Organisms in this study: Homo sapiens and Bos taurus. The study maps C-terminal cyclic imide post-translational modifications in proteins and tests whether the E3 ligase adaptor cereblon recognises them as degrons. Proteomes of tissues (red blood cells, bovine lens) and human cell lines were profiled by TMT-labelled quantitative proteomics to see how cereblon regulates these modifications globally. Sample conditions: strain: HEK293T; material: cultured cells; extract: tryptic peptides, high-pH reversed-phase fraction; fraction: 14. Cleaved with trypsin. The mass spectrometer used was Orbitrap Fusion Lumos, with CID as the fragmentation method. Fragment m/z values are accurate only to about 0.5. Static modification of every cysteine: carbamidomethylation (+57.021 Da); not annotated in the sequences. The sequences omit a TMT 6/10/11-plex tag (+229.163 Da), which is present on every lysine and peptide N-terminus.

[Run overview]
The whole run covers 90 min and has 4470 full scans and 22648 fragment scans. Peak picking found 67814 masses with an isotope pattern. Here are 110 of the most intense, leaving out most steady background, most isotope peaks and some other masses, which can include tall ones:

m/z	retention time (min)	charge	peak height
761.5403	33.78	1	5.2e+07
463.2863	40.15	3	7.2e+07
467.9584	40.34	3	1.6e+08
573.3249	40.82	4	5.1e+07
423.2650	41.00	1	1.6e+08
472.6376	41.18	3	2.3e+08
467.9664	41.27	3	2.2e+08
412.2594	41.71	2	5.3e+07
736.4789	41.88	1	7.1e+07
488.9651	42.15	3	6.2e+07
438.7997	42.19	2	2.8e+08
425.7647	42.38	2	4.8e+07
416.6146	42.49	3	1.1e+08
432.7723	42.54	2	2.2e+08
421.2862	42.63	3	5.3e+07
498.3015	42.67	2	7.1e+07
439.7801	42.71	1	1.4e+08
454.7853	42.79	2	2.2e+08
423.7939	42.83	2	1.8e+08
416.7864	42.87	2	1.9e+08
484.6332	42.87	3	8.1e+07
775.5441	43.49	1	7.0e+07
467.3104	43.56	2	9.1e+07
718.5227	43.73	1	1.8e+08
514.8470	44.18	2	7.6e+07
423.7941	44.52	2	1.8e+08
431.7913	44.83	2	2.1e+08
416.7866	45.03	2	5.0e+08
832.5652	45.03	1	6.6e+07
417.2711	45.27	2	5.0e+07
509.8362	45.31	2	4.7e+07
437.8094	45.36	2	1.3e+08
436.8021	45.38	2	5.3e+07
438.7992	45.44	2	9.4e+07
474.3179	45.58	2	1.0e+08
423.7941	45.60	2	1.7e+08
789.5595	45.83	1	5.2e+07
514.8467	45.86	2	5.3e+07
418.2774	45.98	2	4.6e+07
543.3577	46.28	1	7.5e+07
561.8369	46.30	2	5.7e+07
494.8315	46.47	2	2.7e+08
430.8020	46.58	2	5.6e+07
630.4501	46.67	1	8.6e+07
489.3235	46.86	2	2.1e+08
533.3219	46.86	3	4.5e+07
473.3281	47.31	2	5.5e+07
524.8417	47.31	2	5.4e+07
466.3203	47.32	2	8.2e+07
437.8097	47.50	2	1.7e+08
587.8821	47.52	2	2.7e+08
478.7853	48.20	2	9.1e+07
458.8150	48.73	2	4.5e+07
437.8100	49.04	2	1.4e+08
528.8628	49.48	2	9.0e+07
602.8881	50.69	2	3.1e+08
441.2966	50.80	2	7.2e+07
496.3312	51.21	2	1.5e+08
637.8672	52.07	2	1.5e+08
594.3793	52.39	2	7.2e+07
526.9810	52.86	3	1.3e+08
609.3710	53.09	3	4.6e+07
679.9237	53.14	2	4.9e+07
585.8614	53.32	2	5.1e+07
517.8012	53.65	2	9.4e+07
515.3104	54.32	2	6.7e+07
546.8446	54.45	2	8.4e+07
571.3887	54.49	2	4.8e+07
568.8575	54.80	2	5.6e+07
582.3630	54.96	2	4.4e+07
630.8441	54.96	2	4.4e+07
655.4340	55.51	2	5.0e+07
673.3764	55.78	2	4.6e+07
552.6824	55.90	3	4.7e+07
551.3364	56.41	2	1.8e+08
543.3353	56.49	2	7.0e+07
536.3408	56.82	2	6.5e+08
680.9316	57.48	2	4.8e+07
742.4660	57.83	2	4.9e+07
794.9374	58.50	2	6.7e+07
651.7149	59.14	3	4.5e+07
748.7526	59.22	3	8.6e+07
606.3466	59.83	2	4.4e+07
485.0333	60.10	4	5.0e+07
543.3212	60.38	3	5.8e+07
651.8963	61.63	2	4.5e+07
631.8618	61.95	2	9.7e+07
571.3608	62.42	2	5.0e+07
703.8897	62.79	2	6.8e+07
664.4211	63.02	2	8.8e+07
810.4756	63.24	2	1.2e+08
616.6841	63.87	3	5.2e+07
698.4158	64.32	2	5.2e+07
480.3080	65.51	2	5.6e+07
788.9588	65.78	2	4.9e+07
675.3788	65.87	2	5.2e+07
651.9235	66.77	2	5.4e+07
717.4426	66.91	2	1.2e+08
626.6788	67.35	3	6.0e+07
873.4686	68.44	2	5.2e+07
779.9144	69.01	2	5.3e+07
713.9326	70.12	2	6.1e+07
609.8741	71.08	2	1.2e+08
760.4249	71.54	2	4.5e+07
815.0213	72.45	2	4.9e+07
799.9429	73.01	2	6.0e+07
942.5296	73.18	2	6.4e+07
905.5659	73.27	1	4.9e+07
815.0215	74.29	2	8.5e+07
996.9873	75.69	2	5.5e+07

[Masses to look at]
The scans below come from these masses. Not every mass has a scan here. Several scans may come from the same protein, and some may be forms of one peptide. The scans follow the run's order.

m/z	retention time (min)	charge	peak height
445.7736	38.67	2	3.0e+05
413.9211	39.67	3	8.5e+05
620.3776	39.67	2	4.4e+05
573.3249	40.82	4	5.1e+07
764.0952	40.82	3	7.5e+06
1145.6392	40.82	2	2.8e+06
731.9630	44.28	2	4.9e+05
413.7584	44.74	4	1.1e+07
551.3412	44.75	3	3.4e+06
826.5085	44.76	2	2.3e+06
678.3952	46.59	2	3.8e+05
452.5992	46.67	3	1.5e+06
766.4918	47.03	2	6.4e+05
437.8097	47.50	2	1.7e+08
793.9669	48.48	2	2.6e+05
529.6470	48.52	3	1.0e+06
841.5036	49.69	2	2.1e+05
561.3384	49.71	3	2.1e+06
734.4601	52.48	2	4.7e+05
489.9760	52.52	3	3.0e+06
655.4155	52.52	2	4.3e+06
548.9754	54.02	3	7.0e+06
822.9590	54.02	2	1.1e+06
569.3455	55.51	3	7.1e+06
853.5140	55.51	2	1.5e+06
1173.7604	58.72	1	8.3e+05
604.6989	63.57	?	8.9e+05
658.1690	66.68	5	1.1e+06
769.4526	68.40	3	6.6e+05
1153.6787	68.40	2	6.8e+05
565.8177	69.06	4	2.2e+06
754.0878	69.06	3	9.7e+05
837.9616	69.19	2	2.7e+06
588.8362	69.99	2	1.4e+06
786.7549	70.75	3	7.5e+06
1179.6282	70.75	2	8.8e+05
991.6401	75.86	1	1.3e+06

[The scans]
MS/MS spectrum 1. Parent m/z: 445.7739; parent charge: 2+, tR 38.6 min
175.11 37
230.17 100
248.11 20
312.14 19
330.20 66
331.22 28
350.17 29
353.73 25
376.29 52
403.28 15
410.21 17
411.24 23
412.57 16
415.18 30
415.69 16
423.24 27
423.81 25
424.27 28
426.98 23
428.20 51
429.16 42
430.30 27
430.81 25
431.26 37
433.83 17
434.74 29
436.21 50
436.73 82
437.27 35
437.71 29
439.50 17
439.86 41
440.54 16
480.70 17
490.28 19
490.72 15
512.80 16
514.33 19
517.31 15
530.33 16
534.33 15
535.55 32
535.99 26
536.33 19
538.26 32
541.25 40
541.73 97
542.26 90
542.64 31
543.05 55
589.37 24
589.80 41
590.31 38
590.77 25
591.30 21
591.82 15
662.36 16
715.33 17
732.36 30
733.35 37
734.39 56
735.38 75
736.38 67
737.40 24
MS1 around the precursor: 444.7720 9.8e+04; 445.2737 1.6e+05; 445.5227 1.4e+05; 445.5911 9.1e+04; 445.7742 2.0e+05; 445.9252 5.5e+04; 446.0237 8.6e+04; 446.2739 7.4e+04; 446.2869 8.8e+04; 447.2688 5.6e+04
Best match: no peptide assigned

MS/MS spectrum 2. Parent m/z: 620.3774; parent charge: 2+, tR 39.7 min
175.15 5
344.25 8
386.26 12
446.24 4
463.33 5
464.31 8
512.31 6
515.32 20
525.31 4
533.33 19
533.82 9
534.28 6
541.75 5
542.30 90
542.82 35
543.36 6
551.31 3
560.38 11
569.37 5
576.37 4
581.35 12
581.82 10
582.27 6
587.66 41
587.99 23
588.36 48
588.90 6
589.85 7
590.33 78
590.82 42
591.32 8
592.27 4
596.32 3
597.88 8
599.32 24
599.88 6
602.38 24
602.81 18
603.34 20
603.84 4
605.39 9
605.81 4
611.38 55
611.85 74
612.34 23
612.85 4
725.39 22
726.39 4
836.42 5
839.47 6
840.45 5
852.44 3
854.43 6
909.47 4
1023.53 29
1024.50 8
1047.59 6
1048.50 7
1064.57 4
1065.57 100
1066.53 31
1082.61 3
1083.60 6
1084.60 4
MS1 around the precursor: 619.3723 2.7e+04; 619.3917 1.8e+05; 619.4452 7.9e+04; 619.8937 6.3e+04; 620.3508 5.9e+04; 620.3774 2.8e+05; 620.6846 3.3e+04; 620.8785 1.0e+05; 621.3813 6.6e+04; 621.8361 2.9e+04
Best match: REPLPSRR (95%)
Source protein: RNA-binding motif protein, X chromosome (RBMX, P38159) (or a close relative)
Assigned peaks:
* 175.15 = y1
* 386.26 = b1
* 515.32 = b2 or y4
* 533.33 = b7(2+)
* 611.38 = precursor-H2O(2+)
* 612.34 = b3
* 725.39 = y6 or b4
* 836.42 = y7-H2O
* 854.43 = y7
* 909.47 = b6
* 1047.59 = b7-H2O
* 1048.50 = b7-NH3
* 1065.57 = b7
* 1066.53 = b7 iso1

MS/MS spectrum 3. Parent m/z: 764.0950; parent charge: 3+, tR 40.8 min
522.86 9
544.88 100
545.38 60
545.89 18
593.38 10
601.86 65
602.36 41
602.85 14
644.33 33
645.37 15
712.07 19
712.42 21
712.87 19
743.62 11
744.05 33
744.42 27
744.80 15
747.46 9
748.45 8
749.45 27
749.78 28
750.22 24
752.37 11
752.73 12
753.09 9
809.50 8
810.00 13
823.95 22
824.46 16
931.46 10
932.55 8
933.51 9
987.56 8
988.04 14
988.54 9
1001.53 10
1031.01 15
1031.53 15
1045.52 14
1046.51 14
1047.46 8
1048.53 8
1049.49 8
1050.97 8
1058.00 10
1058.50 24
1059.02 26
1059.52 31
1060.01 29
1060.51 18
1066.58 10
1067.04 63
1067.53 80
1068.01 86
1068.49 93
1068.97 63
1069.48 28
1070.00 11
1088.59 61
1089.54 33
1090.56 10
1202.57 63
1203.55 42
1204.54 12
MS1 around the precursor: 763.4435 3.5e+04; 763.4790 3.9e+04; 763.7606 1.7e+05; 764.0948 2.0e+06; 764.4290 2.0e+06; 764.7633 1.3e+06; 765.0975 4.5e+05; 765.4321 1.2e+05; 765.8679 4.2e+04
Best match: SNQNGKDSKPSSTPR (99%)
Source protein: Nucleophosmin (NPM1, P06748)
Assigned peaks:
* 544.88 = y8(2+)
* 601.86 = b7(2+)
* 644.33 = y6
* 809.50 = y11(2+)
* 823.95 = b9(2+)
* 987.56 = y14(2+)
* 1001.53 = y7
* 1058.50 = b14(2+)
* 1088.59 = y8
* 1089.54 = y8 iso1
* 1202.57 = b7

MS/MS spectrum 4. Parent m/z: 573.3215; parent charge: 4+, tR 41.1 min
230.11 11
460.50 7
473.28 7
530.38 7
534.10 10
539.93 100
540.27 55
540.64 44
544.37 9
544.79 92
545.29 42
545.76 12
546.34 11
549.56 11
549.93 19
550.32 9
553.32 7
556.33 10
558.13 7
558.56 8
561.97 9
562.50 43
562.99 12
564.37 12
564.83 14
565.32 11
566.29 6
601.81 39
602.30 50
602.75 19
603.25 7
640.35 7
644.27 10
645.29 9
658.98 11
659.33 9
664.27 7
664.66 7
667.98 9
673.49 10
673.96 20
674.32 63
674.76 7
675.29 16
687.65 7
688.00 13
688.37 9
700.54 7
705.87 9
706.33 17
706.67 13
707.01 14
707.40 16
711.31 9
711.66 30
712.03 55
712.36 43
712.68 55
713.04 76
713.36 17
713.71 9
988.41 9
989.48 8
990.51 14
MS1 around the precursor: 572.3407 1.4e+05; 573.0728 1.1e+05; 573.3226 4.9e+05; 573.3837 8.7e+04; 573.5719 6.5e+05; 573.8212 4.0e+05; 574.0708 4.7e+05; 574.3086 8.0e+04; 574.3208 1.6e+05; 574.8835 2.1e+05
Best match: none found

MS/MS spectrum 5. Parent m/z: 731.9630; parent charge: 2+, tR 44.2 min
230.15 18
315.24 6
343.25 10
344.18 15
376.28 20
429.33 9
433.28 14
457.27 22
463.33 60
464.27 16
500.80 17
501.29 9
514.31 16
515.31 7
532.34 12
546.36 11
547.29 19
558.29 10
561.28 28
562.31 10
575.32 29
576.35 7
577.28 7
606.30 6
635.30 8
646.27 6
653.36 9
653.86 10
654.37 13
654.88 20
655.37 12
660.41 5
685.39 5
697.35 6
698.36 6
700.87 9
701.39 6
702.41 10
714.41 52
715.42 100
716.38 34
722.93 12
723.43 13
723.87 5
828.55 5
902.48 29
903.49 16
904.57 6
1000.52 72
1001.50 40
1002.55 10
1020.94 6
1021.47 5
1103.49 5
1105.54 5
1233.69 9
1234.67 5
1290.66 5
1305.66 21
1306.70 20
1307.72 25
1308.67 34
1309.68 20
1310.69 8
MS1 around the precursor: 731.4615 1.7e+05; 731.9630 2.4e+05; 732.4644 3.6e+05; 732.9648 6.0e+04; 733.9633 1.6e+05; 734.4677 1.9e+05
Best match: IQKGDSK (75%)
Source protein: KH domain-containing, RNA-binding, signal transduction-associated protein 1 (KHDRBS1, Q07666), if the peptide is right
Assigned peaks:
* 315.24 = a1
* 343.25 = b1
* 376.28 = y1
* 463.33 = y2
* 464.27 = y2 iso1
* 500.80 = b5(2+)
* 561.28 = y3-NH3 or y6(2+)
* 635.30 = y4
* 722.93 = precursor-H2O(2+)
* 828.55 = b3
* 1000.52 = b5
* 1001.50 = b5 iso1

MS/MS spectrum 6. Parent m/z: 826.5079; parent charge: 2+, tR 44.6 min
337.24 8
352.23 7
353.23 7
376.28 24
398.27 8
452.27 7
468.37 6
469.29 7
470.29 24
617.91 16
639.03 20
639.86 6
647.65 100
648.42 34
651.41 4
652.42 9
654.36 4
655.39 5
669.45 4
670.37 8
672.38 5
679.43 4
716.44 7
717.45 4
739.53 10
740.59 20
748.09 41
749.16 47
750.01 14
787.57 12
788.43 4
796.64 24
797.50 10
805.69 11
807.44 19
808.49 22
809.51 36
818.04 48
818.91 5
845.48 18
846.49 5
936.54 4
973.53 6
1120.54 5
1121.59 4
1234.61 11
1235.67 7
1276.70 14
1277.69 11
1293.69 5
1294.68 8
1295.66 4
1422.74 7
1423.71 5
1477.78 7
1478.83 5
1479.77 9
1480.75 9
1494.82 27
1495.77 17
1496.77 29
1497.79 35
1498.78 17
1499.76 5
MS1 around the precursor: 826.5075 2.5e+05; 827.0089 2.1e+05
Best match: EKEQFRK (98%)
Source protein: Heterogeneous nuclear ribonucleoproteins A2/B1 (HNRNPA2B1, P22626)
Assigned peaks:
* 376.28 = y1
* 647.65 = y6(2+)
* 679.43 = y3
* 716.44 = b2
* 717.45 = b2 iso1
* 807.44 = y4
* 845.48 = b3
* 846.49 = b3 iso1
* 936.54 = y5
* 973.53 = b4
* 1120.54 = b5
* 1121.59 = b5 iso1
* 1276.70 = b6
* 1277.69 = b6 iso1
* 1293.69 = y6

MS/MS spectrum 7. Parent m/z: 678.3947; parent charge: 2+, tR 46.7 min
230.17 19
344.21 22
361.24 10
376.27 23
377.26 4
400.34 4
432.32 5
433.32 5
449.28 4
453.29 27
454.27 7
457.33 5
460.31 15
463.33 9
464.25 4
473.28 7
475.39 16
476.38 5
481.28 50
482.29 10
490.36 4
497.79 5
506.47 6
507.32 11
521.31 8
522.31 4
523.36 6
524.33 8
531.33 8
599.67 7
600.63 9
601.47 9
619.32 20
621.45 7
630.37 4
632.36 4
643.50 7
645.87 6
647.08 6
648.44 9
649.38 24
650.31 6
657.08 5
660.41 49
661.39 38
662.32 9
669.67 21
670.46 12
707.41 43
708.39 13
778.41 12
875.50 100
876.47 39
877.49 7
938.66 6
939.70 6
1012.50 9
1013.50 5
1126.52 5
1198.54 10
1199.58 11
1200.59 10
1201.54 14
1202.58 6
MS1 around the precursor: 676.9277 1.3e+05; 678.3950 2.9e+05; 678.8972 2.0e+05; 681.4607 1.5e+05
Best match: NHPAPFSK (99%)
Source protein: Heat shock 70 kDa protein 4L (HSPA4L, O95757)
Assigned peaks:
* 344.21 = b1
* 376.27 = y1
* 377.26 = y1 iso1
* 453.29 = a2
* 463.33 = y2
* 481.28 = b2
* 482.29 = b2 iso1
* 497.79 = y7-H2O(2+)
* 621.45 = a4
* 632.36 = b4-NH3
* 649.38 = b4
* 650.31 = b4 iso1
* 669.67 = precursor-H2O(2+)
* 707.41 = y4
* 708.39 = y4 iso1
* 778.41 = y5
* 875.50 = y6
* 876.47 = y6 iso1
* 1012.50 = y7
* 1013.50 = y7 iso1

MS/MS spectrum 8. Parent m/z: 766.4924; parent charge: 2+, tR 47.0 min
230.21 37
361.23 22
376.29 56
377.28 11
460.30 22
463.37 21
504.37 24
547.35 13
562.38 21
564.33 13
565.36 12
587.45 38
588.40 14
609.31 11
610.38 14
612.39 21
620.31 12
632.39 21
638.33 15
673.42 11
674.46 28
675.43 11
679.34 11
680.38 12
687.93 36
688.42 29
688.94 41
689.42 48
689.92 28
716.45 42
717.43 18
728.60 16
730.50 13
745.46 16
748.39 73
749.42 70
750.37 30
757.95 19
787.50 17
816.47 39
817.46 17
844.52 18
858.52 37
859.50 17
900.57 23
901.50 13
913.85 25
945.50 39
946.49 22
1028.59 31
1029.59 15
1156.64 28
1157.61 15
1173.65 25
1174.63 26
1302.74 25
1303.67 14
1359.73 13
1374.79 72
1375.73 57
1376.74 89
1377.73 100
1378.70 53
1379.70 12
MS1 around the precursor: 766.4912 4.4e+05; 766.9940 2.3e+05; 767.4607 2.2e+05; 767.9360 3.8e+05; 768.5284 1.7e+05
Best match: KEALQQK (99%)
Source protein: U6 snRNA-associated Sm-like protein LSm2 (LSM2, Q9Y333)
Assigned peaks:
* 376.29 = y1
* 377.28 = y1 iso1
* 504.37 = y2
* 587.45 = b1
* 588.40 = b1 iso1
* 632.39 = y3
* 688.42 = a2
* 716.45 = b2
* 717.43 = b2 iso1
* 745.46 = y4
* 787.50 = b3
* 816.47 = y5
* 817.46 = y5 iso1
* 900.57 = b4
* 901.50 = b4 iso1
* 945.50 = y6
* 946.49 = y6 iso1
* 1028.59 = b5
* 1029.59 = b5 iso1
* 1156.64 = b6
* 1157.61 = b6 iso1

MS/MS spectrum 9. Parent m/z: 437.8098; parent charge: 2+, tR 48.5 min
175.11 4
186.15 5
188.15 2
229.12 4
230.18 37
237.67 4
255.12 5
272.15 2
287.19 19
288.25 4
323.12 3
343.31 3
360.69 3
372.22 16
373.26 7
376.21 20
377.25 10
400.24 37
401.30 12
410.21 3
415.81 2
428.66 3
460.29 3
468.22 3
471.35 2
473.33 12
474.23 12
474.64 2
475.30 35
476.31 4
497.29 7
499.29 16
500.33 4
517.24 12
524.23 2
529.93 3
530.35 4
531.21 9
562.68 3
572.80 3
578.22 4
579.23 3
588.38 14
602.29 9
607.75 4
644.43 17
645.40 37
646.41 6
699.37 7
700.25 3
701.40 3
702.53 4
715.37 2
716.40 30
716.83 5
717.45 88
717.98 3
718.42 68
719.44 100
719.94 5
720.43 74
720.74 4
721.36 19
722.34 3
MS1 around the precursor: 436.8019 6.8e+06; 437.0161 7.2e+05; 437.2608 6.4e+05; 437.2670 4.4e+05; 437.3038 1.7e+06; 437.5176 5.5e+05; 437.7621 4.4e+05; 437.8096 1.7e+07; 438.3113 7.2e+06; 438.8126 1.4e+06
Best match: none found

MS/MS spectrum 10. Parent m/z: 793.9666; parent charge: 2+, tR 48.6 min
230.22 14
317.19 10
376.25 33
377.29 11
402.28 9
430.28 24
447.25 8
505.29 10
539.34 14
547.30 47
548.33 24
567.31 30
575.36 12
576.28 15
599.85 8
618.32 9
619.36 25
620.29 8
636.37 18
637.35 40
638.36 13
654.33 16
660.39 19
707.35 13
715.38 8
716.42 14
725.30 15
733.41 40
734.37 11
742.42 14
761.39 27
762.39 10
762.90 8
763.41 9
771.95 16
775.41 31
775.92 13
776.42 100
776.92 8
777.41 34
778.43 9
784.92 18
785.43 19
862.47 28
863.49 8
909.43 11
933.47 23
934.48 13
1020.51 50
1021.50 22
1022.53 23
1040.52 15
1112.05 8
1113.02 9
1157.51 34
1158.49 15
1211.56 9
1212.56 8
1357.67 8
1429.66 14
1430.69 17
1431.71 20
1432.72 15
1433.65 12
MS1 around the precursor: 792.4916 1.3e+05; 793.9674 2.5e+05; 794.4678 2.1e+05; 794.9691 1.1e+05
Best match: SLHSATTIGNK (99%)
Source protein: Host cell factor 1 (HCFC1, P51610)
Assigned peaks:
* 317.19 = b1
* 376.25 = y1
* 377.29 = y1 iso1
* 402.28 = a2
* 430.28 = b2
* 539.34 = a3
* 547.30 = y3
* 567.31 = b3
* 636.37 = b4-H2O
* 654.33 = b4
* 660.39 = y4
* 707.35 = b5-H2O
* 725.30 = b5
* 761.39 = y5
* 762.39 = y5 iso1
* 784.92 = precursor-H2O(2+)
* 862.47 = y6
* 863.49 = y6 iso1
* 909.43 = b7-H2O
* 933.47 = y7
* 934.48 = y7 iso1
* 1020.51 = y8
* 1021.50 = y8 iso1
* 1022.53 = b8-H2O
* 1040.52 = b8
* 1157.51 = y9
* 1158.49 = y9 iso1
* 1211.56 = b10
* 1212.56 = b10 iso1

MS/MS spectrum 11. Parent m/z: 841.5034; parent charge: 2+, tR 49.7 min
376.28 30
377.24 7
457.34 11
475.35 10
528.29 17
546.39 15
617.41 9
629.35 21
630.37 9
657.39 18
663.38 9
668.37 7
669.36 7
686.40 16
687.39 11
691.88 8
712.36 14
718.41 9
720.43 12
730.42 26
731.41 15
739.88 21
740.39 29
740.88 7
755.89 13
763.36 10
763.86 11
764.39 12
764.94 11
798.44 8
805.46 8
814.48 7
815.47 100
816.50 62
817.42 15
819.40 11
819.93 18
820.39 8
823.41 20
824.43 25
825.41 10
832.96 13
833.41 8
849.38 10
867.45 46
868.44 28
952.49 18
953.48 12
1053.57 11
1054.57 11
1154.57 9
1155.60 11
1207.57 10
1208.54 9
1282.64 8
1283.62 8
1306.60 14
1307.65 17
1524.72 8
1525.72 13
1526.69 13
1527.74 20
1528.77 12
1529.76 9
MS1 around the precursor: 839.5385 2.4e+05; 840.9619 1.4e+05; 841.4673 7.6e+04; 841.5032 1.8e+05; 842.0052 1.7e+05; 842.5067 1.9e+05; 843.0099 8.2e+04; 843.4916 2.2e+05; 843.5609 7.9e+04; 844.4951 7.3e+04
Best match: GLGATTHPTAAVK (99%)
Source protein: Hexokinase-2 (HK2, P52789)
Assigned peaks:
* 376.28 = y1
* 377.24 = y1 iso1
* 457.34 = b3 or y2-H2O
* 475.35 = y2
* 528.29 = b4
* 546.39 = y3
* 617.41 = y4
* 629.35 = b5
* 630.37 = b5 iso1
* 712.36 = b6-H2O
* 718.41 = y5
* 730.42 = b6
* 731.41 = b6 iso1
* 798.44 = y6-NH3
* 815.47 = y6
* 816.50 = y6 iso1
* 833.41 = precursor-NH3(2+)
* 849.38 = b7-H2O
* 867.45 = b7
* 868.44 = b7 iso1
* 952.49 = y7
* 953.48 = y7 iso1
* 1053.57 = y8
* 1154.57 = y9
* 1207.57 = b11
* 1208.54 = b11 iso1
* 1282.64 = y11
* 1283.62 = y11 iso1
* 1306.60 = b12

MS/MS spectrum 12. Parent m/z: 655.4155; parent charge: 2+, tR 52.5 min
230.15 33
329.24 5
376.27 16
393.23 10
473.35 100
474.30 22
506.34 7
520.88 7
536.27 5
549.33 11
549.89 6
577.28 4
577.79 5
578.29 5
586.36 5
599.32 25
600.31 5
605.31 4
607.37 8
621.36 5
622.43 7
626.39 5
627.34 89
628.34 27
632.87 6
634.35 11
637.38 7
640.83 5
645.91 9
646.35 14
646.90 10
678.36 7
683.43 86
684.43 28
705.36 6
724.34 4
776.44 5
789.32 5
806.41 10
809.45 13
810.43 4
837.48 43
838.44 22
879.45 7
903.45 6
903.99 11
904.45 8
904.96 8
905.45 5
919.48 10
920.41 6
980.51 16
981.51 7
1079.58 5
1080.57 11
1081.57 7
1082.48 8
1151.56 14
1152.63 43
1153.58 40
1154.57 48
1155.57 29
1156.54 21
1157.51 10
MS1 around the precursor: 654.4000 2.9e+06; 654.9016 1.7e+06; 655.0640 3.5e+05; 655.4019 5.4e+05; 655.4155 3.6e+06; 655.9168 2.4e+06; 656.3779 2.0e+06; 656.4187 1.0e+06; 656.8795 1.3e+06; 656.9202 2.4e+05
Best match: not identified

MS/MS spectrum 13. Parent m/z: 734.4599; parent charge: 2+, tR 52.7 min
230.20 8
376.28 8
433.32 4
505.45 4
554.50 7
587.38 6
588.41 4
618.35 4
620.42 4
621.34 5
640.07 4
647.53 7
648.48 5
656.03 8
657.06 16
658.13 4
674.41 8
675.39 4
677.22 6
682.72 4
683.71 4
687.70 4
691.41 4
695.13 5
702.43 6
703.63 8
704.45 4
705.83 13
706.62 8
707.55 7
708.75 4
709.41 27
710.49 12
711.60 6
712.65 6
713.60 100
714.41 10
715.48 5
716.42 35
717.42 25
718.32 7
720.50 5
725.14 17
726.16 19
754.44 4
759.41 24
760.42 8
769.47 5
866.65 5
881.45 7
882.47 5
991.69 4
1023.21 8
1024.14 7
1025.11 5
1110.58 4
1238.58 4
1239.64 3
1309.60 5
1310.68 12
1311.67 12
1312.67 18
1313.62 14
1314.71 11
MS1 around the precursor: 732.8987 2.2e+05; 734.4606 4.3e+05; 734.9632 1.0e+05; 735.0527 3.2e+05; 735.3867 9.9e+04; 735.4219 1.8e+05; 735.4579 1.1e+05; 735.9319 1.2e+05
Best match: KGDYLGK (90%)
Source protein: CTP synthase 1 (CTPS1, P17812)
Assigned peaks:
* 376.28 = y1
* 433.32 = y2
* 587.38 = b1
* 691.41 = y4-H2O
* 709.41 = y4
* 710.49 = y4 iso1
* 759.41 = b3
* 760.42 = b3 iso1
* 881.45 = y6
* 882.47 = y6 iso1

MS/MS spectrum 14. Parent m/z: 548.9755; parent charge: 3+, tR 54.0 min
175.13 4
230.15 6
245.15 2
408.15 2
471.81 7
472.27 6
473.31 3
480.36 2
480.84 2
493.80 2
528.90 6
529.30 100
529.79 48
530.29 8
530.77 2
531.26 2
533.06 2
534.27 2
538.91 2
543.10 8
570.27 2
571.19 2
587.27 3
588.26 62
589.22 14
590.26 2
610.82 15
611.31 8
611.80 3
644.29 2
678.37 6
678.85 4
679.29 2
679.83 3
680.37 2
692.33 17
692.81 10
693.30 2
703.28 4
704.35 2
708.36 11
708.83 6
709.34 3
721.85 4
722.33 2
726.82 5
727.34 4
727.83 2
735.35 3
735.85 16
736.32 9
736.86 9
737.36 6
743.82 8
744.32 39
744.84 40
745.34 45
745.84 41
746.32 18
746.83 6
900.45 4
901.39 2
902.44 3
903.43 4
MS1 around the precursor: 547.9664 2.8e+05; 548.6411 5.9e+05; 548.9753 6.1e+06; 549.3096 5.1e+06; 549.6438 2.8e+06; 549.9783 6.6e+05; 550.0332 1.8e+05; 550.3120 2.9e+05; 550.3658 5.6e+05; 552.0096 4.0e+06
Best match: GANLKDYYSR (99%)
Source protein: ATP-dependent RNA helicase A (DHX9, Q08211)
Assigned peaks:
* 175.13 = y1
* 245.15 = y2-NH3
* 471.81 = b5(2+)
* 472.27 = b3
* 473.31 = b3 iso1
* 529.30 = b6(2+)
* 570.27 = y4-H2O
* 587.27 = y7(2+)
* 588.26 = y4
* 589.22 = y4 iso1
* 610.82 = b7(2+)
* 692.33 = b8(2+)
* 703.28 = y5
* 704.35 = y5 iso1
* 735.85 = b9(2+)

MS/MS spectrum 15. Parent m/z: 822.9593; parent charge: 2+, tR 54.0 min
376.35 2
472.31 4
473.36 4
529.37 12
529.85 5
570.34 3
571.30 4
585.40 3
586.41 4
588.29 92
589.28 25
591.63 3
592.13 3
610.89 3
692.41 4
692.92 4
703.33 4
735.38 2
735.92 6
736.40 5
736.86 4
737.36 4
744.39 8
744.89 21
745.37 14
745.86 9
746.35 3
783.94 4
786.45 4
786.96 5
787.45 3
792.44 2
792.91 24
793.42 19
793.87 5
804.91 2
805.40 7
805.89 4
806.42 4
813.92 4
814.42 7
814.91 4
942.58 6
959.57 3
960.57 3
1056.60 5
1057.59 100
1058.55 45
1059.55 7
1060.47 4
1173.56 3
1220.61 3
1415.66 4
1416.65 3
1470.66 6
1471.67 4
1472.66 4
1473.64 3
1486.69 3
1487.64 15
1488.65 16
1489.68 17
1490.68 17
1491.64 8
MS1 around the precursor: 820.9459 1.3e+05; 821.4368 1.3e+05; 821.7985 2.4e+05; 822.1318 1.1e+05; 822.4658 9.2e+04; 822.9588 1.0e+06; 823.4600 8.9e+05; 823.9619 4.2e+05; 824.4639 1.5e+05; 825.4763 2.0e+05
The same neutral mass as scan 14, in a different charge state and at about the same time. The peaks in common include scan 14's b3, b6(2+), y4 and y5.
Best match: GANLKDYYSR (99%)
Source protein: ATP-dependent RNA helicase A (DHX9, Q08211)
Assigned peaks:
* 472.31 = b3
* 529.37 = b6(2+)
* 570.34 = y4-H2O
* 571.30 = y4-NH3
* 585.40 = b4
* 588.29 = y4
* 589.28 = y4 iso1
* 703.33 = y5
* 813.92 = precursor-H2O(2+)
* 942.58 = b5
* 1057.59 = b6
* 1058.55 = b6 iso1
* 1173.56 = y7
* 1220.61 = b7
* 1470.66 = b9
* 1471.67 = b9 iso1

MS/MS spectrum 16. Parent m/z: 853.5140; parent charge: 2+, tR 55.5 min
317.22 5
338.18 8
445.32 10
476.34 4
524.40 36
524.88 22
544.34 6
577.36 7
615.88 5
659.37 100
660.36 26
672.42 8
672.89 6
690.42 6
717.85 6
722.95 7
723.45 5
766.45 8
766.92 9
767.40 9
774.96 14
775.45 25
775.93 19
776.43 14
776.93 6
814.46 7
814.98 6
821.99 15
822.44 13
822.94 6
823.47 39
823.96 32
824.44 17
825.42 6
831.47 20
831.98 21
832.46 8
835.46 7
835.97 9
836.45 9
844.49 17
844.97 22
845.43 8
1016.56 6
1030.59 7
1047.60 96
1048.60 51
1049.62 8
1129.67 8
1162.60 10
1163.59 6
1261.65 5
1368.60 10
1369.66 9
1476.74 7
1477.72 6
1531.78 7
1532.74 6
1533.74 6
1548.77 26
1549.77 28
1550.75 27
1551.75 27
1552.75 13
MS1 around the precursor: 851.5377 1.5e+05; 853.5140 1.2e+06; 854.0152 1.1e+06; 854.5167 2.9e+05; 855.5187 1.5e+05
Best match: SQVDKLTLTSR (99%)
Source protein: Ornithine aminotransferase, mitochondrial (OAT, P04181)
Assigned peaks:
* 317.22 = b1
* 445.32 = b2
* 476.34 = y4
* 524.40 = y7(2+)
* 544.34 = b3
* 577.36 = y5
* 615.88 = b7(2+)
* 659.37 = b4
* 660.36 = b4 iso1
* 690.42 = y6
* 722.95 = b9(2+)
* 766.45 = b10(2+)
* 844.49 = precursor-H2O(2+)
* 1016.56 = b5
* 1030.59 = y7-NH3
* 1047.60 = y7
* 1048.60 = y7 iso1
* 1129.67 = b6
* 1162.60 = y8
* 1163.59 = y8 iso1
* 1261.65 = y9
* 1531.78 = b10
* 1532.74 = b10 iso1

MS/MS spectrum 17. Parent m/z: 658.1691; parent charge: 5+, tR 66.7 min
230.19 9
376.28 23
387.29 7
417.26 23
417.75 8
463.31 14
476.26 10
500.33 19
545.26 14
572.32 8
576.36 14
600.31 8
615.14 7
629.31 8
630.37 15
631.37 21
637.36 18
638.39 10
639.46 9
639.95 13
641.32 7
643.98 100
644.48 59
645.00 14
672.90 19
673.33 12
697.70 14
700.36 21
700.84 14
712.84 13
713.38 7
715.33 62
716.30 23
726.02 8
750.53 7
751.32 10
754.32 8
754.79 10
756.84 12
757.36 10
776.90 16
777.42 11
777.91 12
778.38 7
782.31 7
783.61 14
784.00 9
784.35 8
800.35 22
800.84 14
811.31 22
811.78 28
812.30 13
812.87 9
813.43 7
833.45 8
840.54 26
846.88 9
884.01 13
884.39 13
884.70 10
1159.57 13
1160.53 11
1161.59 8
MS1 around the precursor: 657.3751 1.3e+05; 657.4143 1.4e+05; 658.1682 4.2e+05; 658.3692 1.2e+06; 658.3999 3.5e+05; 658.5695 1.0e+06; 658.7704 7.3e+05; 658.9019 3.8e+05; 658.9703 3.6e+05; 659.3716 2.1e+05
Best match: QLEDGRTLSDYNIQKESTLHLVLR (99%)
Source protein: Ubiquitin-ribosomal protein eS31 fusion protein (RPS27A, P62979) (or a close relative)
Assigned peaks:
* 387.29 = y3
* 500.33 = y4
* 572.32 = a3 or b8(2+)
* 600.31 = b3
* 637.36 = y5
* 672.90 = b10(2+)
* 715.33 = b4
* 716.30 = b4 iso1
* 750.53 = y6
* 776.90 = y11(2+)
* 784.00 = b16(3+)
* 811.78 = b12(2+)
* 884.39 = b19(3+)

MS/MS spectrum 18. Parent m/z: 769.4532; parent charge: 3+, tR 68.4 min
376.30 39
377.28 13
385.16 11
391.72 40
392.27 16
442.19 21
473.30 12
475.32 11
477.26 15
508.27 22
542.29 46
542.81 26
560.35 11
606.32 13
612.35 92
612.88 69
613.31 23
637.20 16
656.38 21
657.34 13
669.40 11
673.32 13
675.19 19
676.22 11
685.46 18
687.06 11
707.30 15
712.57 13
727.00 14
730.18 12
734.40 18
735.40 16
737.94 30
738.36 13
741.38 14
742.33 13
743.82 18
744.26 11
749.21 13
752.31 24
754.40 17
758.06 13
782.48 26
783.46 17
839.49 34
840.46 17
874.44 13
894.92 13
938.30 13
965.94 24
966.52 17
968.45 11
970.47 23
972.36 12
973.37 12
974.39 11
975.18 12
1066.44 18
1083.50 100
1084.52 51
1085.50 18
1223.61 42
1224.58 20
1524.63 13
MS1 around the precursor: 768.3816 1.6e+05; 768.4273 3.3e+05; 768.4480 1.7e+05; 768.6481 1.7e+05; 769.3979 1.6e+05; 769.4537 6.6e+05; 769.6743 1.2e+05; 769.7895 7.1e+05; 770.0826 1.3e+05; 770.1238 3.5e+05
Best match: TLNINGQIPTGEGPPLVK (90%)
Source protein: Protein 4.1 (EPB41, P11171)
Assigned peaks:
* 376.30 = y1
* 377.28 = y1 iso1
* 391.72 = y5(2+)
* 475.32 = y2
* 542.29 = b8(2+)
* 612.35 = y10(2+)
* 685.46 = y4
* 734.40 = b12(2+)
* 782.48 = y5
* 783.46 = y5 iso1
* 839.49 = y6
* 840.46 = y6 iso1
* 965.94 = b17(2+)
* 968.45 = y7
* 970.47 = b7
* 1083.50 = b8
* 1084.52 = b8 iso1
* 1223.61 = y10
* 1224.58 = y10 iso1
* 1524.63 = b13

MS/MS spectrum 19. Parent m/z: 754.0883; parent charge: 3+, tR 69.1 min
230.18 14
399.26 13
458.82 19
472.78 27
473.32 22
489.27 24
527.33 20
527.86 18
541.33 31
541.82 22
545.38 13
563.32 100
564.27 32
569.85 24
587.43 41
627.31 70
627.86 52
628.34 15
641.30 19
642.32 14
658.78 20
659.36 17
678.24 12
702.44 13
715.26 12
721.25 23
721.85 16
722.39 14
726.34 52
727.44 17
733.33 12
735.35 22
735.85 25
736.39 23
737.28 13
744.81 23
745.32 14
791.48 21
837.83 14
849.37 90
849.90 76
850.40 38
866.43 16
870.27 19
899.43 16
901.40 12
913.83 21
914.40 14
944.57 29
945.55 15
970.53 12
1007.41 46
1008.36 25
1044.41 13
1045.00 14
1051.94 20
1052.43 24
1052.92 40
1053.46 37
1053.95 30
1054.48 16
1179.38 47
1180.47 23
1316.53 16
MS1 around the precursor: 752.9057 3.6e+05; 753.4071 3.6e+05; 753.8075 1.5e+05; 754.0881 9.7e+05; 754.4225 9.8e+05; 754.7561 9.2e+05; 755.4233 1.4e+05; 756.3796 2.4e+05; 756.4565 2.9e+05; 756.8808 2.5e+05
Best match: KPLFHGDSEIDQLFR (99%)
Source protein: Cyclin-dependent kinase 1 (CDK1, P06493)
Assigned peaks:
* 399.26 = b3(2+)
* 472.78 = b4(2+)
* 541.33 = b5(2+)
* 563.32 = y4
* 564.27 = y4 iso1
* 569.85 = b6(2+)
* 587.43 = b1
* 627.31 = b7(2+)
* 658.78 = y11(2+)
* 678.24 = y5
* 726.34 = b9-H2O(2+)
* 735.85 = b9(2+)
* 791.48 = y6
* 837.83 = y14(2+)
* 849.37 = b11(2+)
* 944.57 = b4
* 945.55 = b4 iso1
* 970.53 = b13(2+)
* 1007.41 = y8
* 1008.36 = y8 iso1
* 1179.38 = y10
* 1180.47 = y10 iso1
* 1316.53 = y11

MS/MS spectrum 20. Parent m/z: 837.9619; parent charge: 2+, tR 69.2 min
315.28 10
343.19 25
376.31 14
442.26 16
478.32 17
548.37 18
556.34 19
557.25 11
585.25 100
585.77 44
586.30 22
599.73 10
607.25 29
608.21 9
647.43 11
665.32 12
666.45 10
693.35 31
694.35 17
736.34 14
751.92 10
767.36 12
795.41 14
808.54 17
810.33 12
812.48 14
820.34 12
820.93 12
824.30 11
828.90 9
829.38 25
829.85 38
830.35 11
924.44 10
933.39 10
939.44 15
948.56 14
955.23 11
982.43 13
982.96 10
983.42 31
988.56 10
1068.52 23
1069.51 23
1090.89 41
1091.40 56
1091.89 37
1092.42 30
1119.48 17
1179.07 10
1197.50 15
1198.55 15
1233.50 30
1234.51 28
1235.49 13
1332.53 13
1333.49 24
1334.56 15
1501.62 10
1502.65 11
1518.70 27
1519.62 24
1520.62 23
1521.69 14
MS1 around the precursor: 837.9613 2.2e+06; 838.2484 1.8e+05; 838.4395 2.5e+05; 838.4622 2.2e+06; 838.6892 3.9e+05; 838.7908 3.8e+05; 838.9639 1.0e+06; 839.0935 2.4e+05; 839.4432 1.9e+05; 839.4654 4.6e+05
Best match: unknown

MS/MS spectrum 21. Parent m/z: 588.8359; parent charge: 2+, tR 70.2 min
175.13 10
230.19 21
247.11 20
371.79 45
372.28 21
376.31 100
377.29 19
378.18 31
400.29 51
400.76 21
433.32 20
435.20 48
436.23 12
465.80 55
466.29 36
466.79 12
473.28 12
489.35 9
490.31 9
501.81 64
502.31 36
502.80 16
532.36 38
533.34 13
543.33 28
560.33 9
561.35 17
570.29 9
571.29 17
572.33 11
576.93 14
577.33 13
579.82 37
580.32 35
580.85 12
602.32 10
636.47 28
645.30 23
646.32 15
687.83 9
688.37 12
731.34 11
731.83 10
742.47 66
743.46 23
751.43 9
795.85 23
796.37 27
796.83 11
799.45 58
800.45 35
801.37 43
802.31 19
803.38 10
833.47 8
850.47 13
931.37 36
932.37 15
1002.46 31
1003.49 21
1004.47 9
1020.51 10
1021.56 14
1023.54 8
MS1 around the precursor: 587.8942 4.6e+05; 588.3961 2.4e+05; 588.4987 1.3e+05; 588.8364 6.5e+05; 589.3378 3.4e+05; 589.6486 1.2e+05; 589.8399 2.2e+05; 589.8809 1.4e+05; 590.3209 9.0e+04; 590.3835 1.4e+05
Best match: unassigned

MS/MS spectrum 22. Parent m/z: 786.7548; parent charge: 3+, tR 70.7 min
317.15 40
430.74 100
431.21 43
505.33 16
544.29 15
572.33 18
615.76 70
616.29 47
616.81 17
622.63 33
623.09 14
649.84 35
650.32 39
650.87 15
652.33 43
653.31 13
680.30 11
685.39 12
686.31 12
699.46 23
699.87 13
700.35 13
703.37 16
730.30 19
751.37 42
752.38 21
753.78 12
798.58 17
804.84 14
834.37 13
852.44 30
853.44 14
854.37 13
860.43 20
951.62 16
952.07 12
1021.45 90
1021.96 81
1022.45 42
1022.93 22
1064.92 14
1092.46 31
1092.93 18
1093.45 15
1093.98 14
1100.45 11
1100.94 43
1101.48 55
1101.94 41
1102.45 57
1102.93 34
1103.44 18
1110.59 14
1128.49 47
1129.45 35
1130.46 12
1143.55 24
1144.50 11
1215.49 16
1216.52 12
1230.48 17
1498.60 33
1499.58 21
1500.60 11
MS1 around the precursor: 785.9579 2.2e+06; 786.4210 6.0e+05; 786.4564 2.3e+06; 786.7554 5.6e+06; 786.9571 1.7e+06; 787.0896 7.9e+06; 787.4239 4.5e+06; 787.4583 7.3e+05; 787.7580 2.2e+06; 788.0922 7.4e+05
Best match: GFAFVTFESPADAKDAAR (99%)
Source protein: RNA-binding motif protein, X chromosome (RBMX, P38159) (or a close relative)
Assigned peaks:
* 317.15 = y3
* 430.74 = y6(2+)
* 505.33 = b3
* 572.33 = y9(2+)
* 615.76 = y10(2+)
* 652.33 = b4
* 653.31 = b4 iso1
* 680.30 = y11(2+)
* 751.37 = b5
* 752.38 = b5 iso1
* 753.78 = y12(2+)
* 804.84 = y13(2+)
* 834.37 = b6-H2O
* 852.44 = b6
* 853.44 = b6 iso1
* 860.43 = y6
* 1021.45 = b15(2+)
* 1092.46 = b17(2+)
* 1110.59 = b8-H2O
* 1128.49 = b8
* 1129.45 = b8 iso1
* 1143.55 = y9
* 1144.50 = y9 iso1
* 1215.49 = b9
* 1216.52 = b9 iso1
* 1230.48 = y10
* 1498.60 = b12
* 1499.58 = b12 iso1

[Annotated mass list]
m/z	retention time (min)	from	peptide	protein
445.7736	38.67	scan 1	no label	-
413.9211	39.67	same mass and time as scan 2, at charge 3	REPLPSRR	RBMX (or a close relative)
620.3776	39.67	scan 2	REPLPSRR	RBMX (or a close relative)
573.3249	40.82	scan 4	no label	-
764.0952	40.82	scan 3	SNQNGKDSKPSSTPR	NPM1
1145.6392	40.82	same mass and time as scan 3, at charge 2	SNQNGKDSKPSSTPR	NPM1
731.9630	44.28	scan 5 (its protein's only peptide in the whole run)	IQKGDSK (uncertain)	KHDRBS1, if the peptide is right (rests on one peptide)
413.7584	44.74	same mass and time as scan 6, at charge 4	EKEQFRK	HNRNPA2B1
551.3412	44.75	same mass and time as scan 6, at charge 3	EKEQFRK	HNRNPA2B1
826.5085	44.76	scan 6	EKEQFRK	HNRNPA2B1
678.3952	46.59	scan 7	NHPAPFSK	HSPA4L
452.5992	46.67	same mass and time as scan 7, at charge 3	NHPAPFSK	HSPA4L
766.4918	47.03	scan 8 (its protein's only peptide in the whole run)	KEALQQK	LSM2 (rests on one peptide)
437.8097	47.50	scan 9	no label	-
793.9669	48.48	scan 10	SLHSATTIGNK	HCFC1
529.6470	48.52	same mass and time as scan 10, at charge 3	SLHSATTIGNK	HCFC1
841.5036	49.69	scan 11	GLGATTHPTAAVK	HK2
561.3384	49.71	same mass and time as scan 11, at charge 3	GLGATTHPTAAVK	HK2
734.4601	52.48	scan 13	KGDYLGK	CTPS1
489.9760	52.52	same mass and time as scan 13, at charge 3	KGDYLGK	CTPS1
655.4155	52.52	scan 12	no label	-
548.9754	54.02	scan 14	GANLKDYYSR	DHX9
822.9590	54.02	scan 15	GANLKDYYSR	DHX9
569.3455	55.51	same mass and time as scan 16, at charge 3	SQVDKLTLTSR	OAT
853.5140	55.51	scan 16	SQVDKLTLTSR	OAT
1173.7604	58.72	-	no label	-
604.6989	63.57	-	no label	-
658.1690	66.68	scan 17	QLEDGRTLSDYNIQKESTLHLVLR	RPS27A (or a close relative)
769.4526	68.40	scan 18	TLNINGQIPTGEGPPLVK	EPB41
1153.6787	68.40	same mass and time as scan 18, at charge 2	TLNINGQIPTGEGPPLVK	EPB41
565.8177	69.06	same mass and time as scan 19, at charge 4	KPLFHGDSEIDQLFR	CDK1
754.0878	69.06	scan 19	KPLFHGDSEIDQLFR	CDK1
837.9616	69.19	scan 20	no label	-
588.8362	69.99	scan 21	no label	-
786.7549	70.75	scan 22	GFAFVTFESPADAKDAAR	RBMX (or a close relative)
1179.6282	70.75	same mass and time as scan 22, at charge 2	GFAFVTFESPADAKDAAR	RBMX (or a close relative)
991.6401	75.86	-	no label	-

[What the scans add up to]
- Scans 2 and 22: 2 peptides of RNA-binding motif protein, X chromosome (RBMX, P38159). These scans cover residues 50-67 and 196-203 of its 391 residues. Each could also come from a close relative.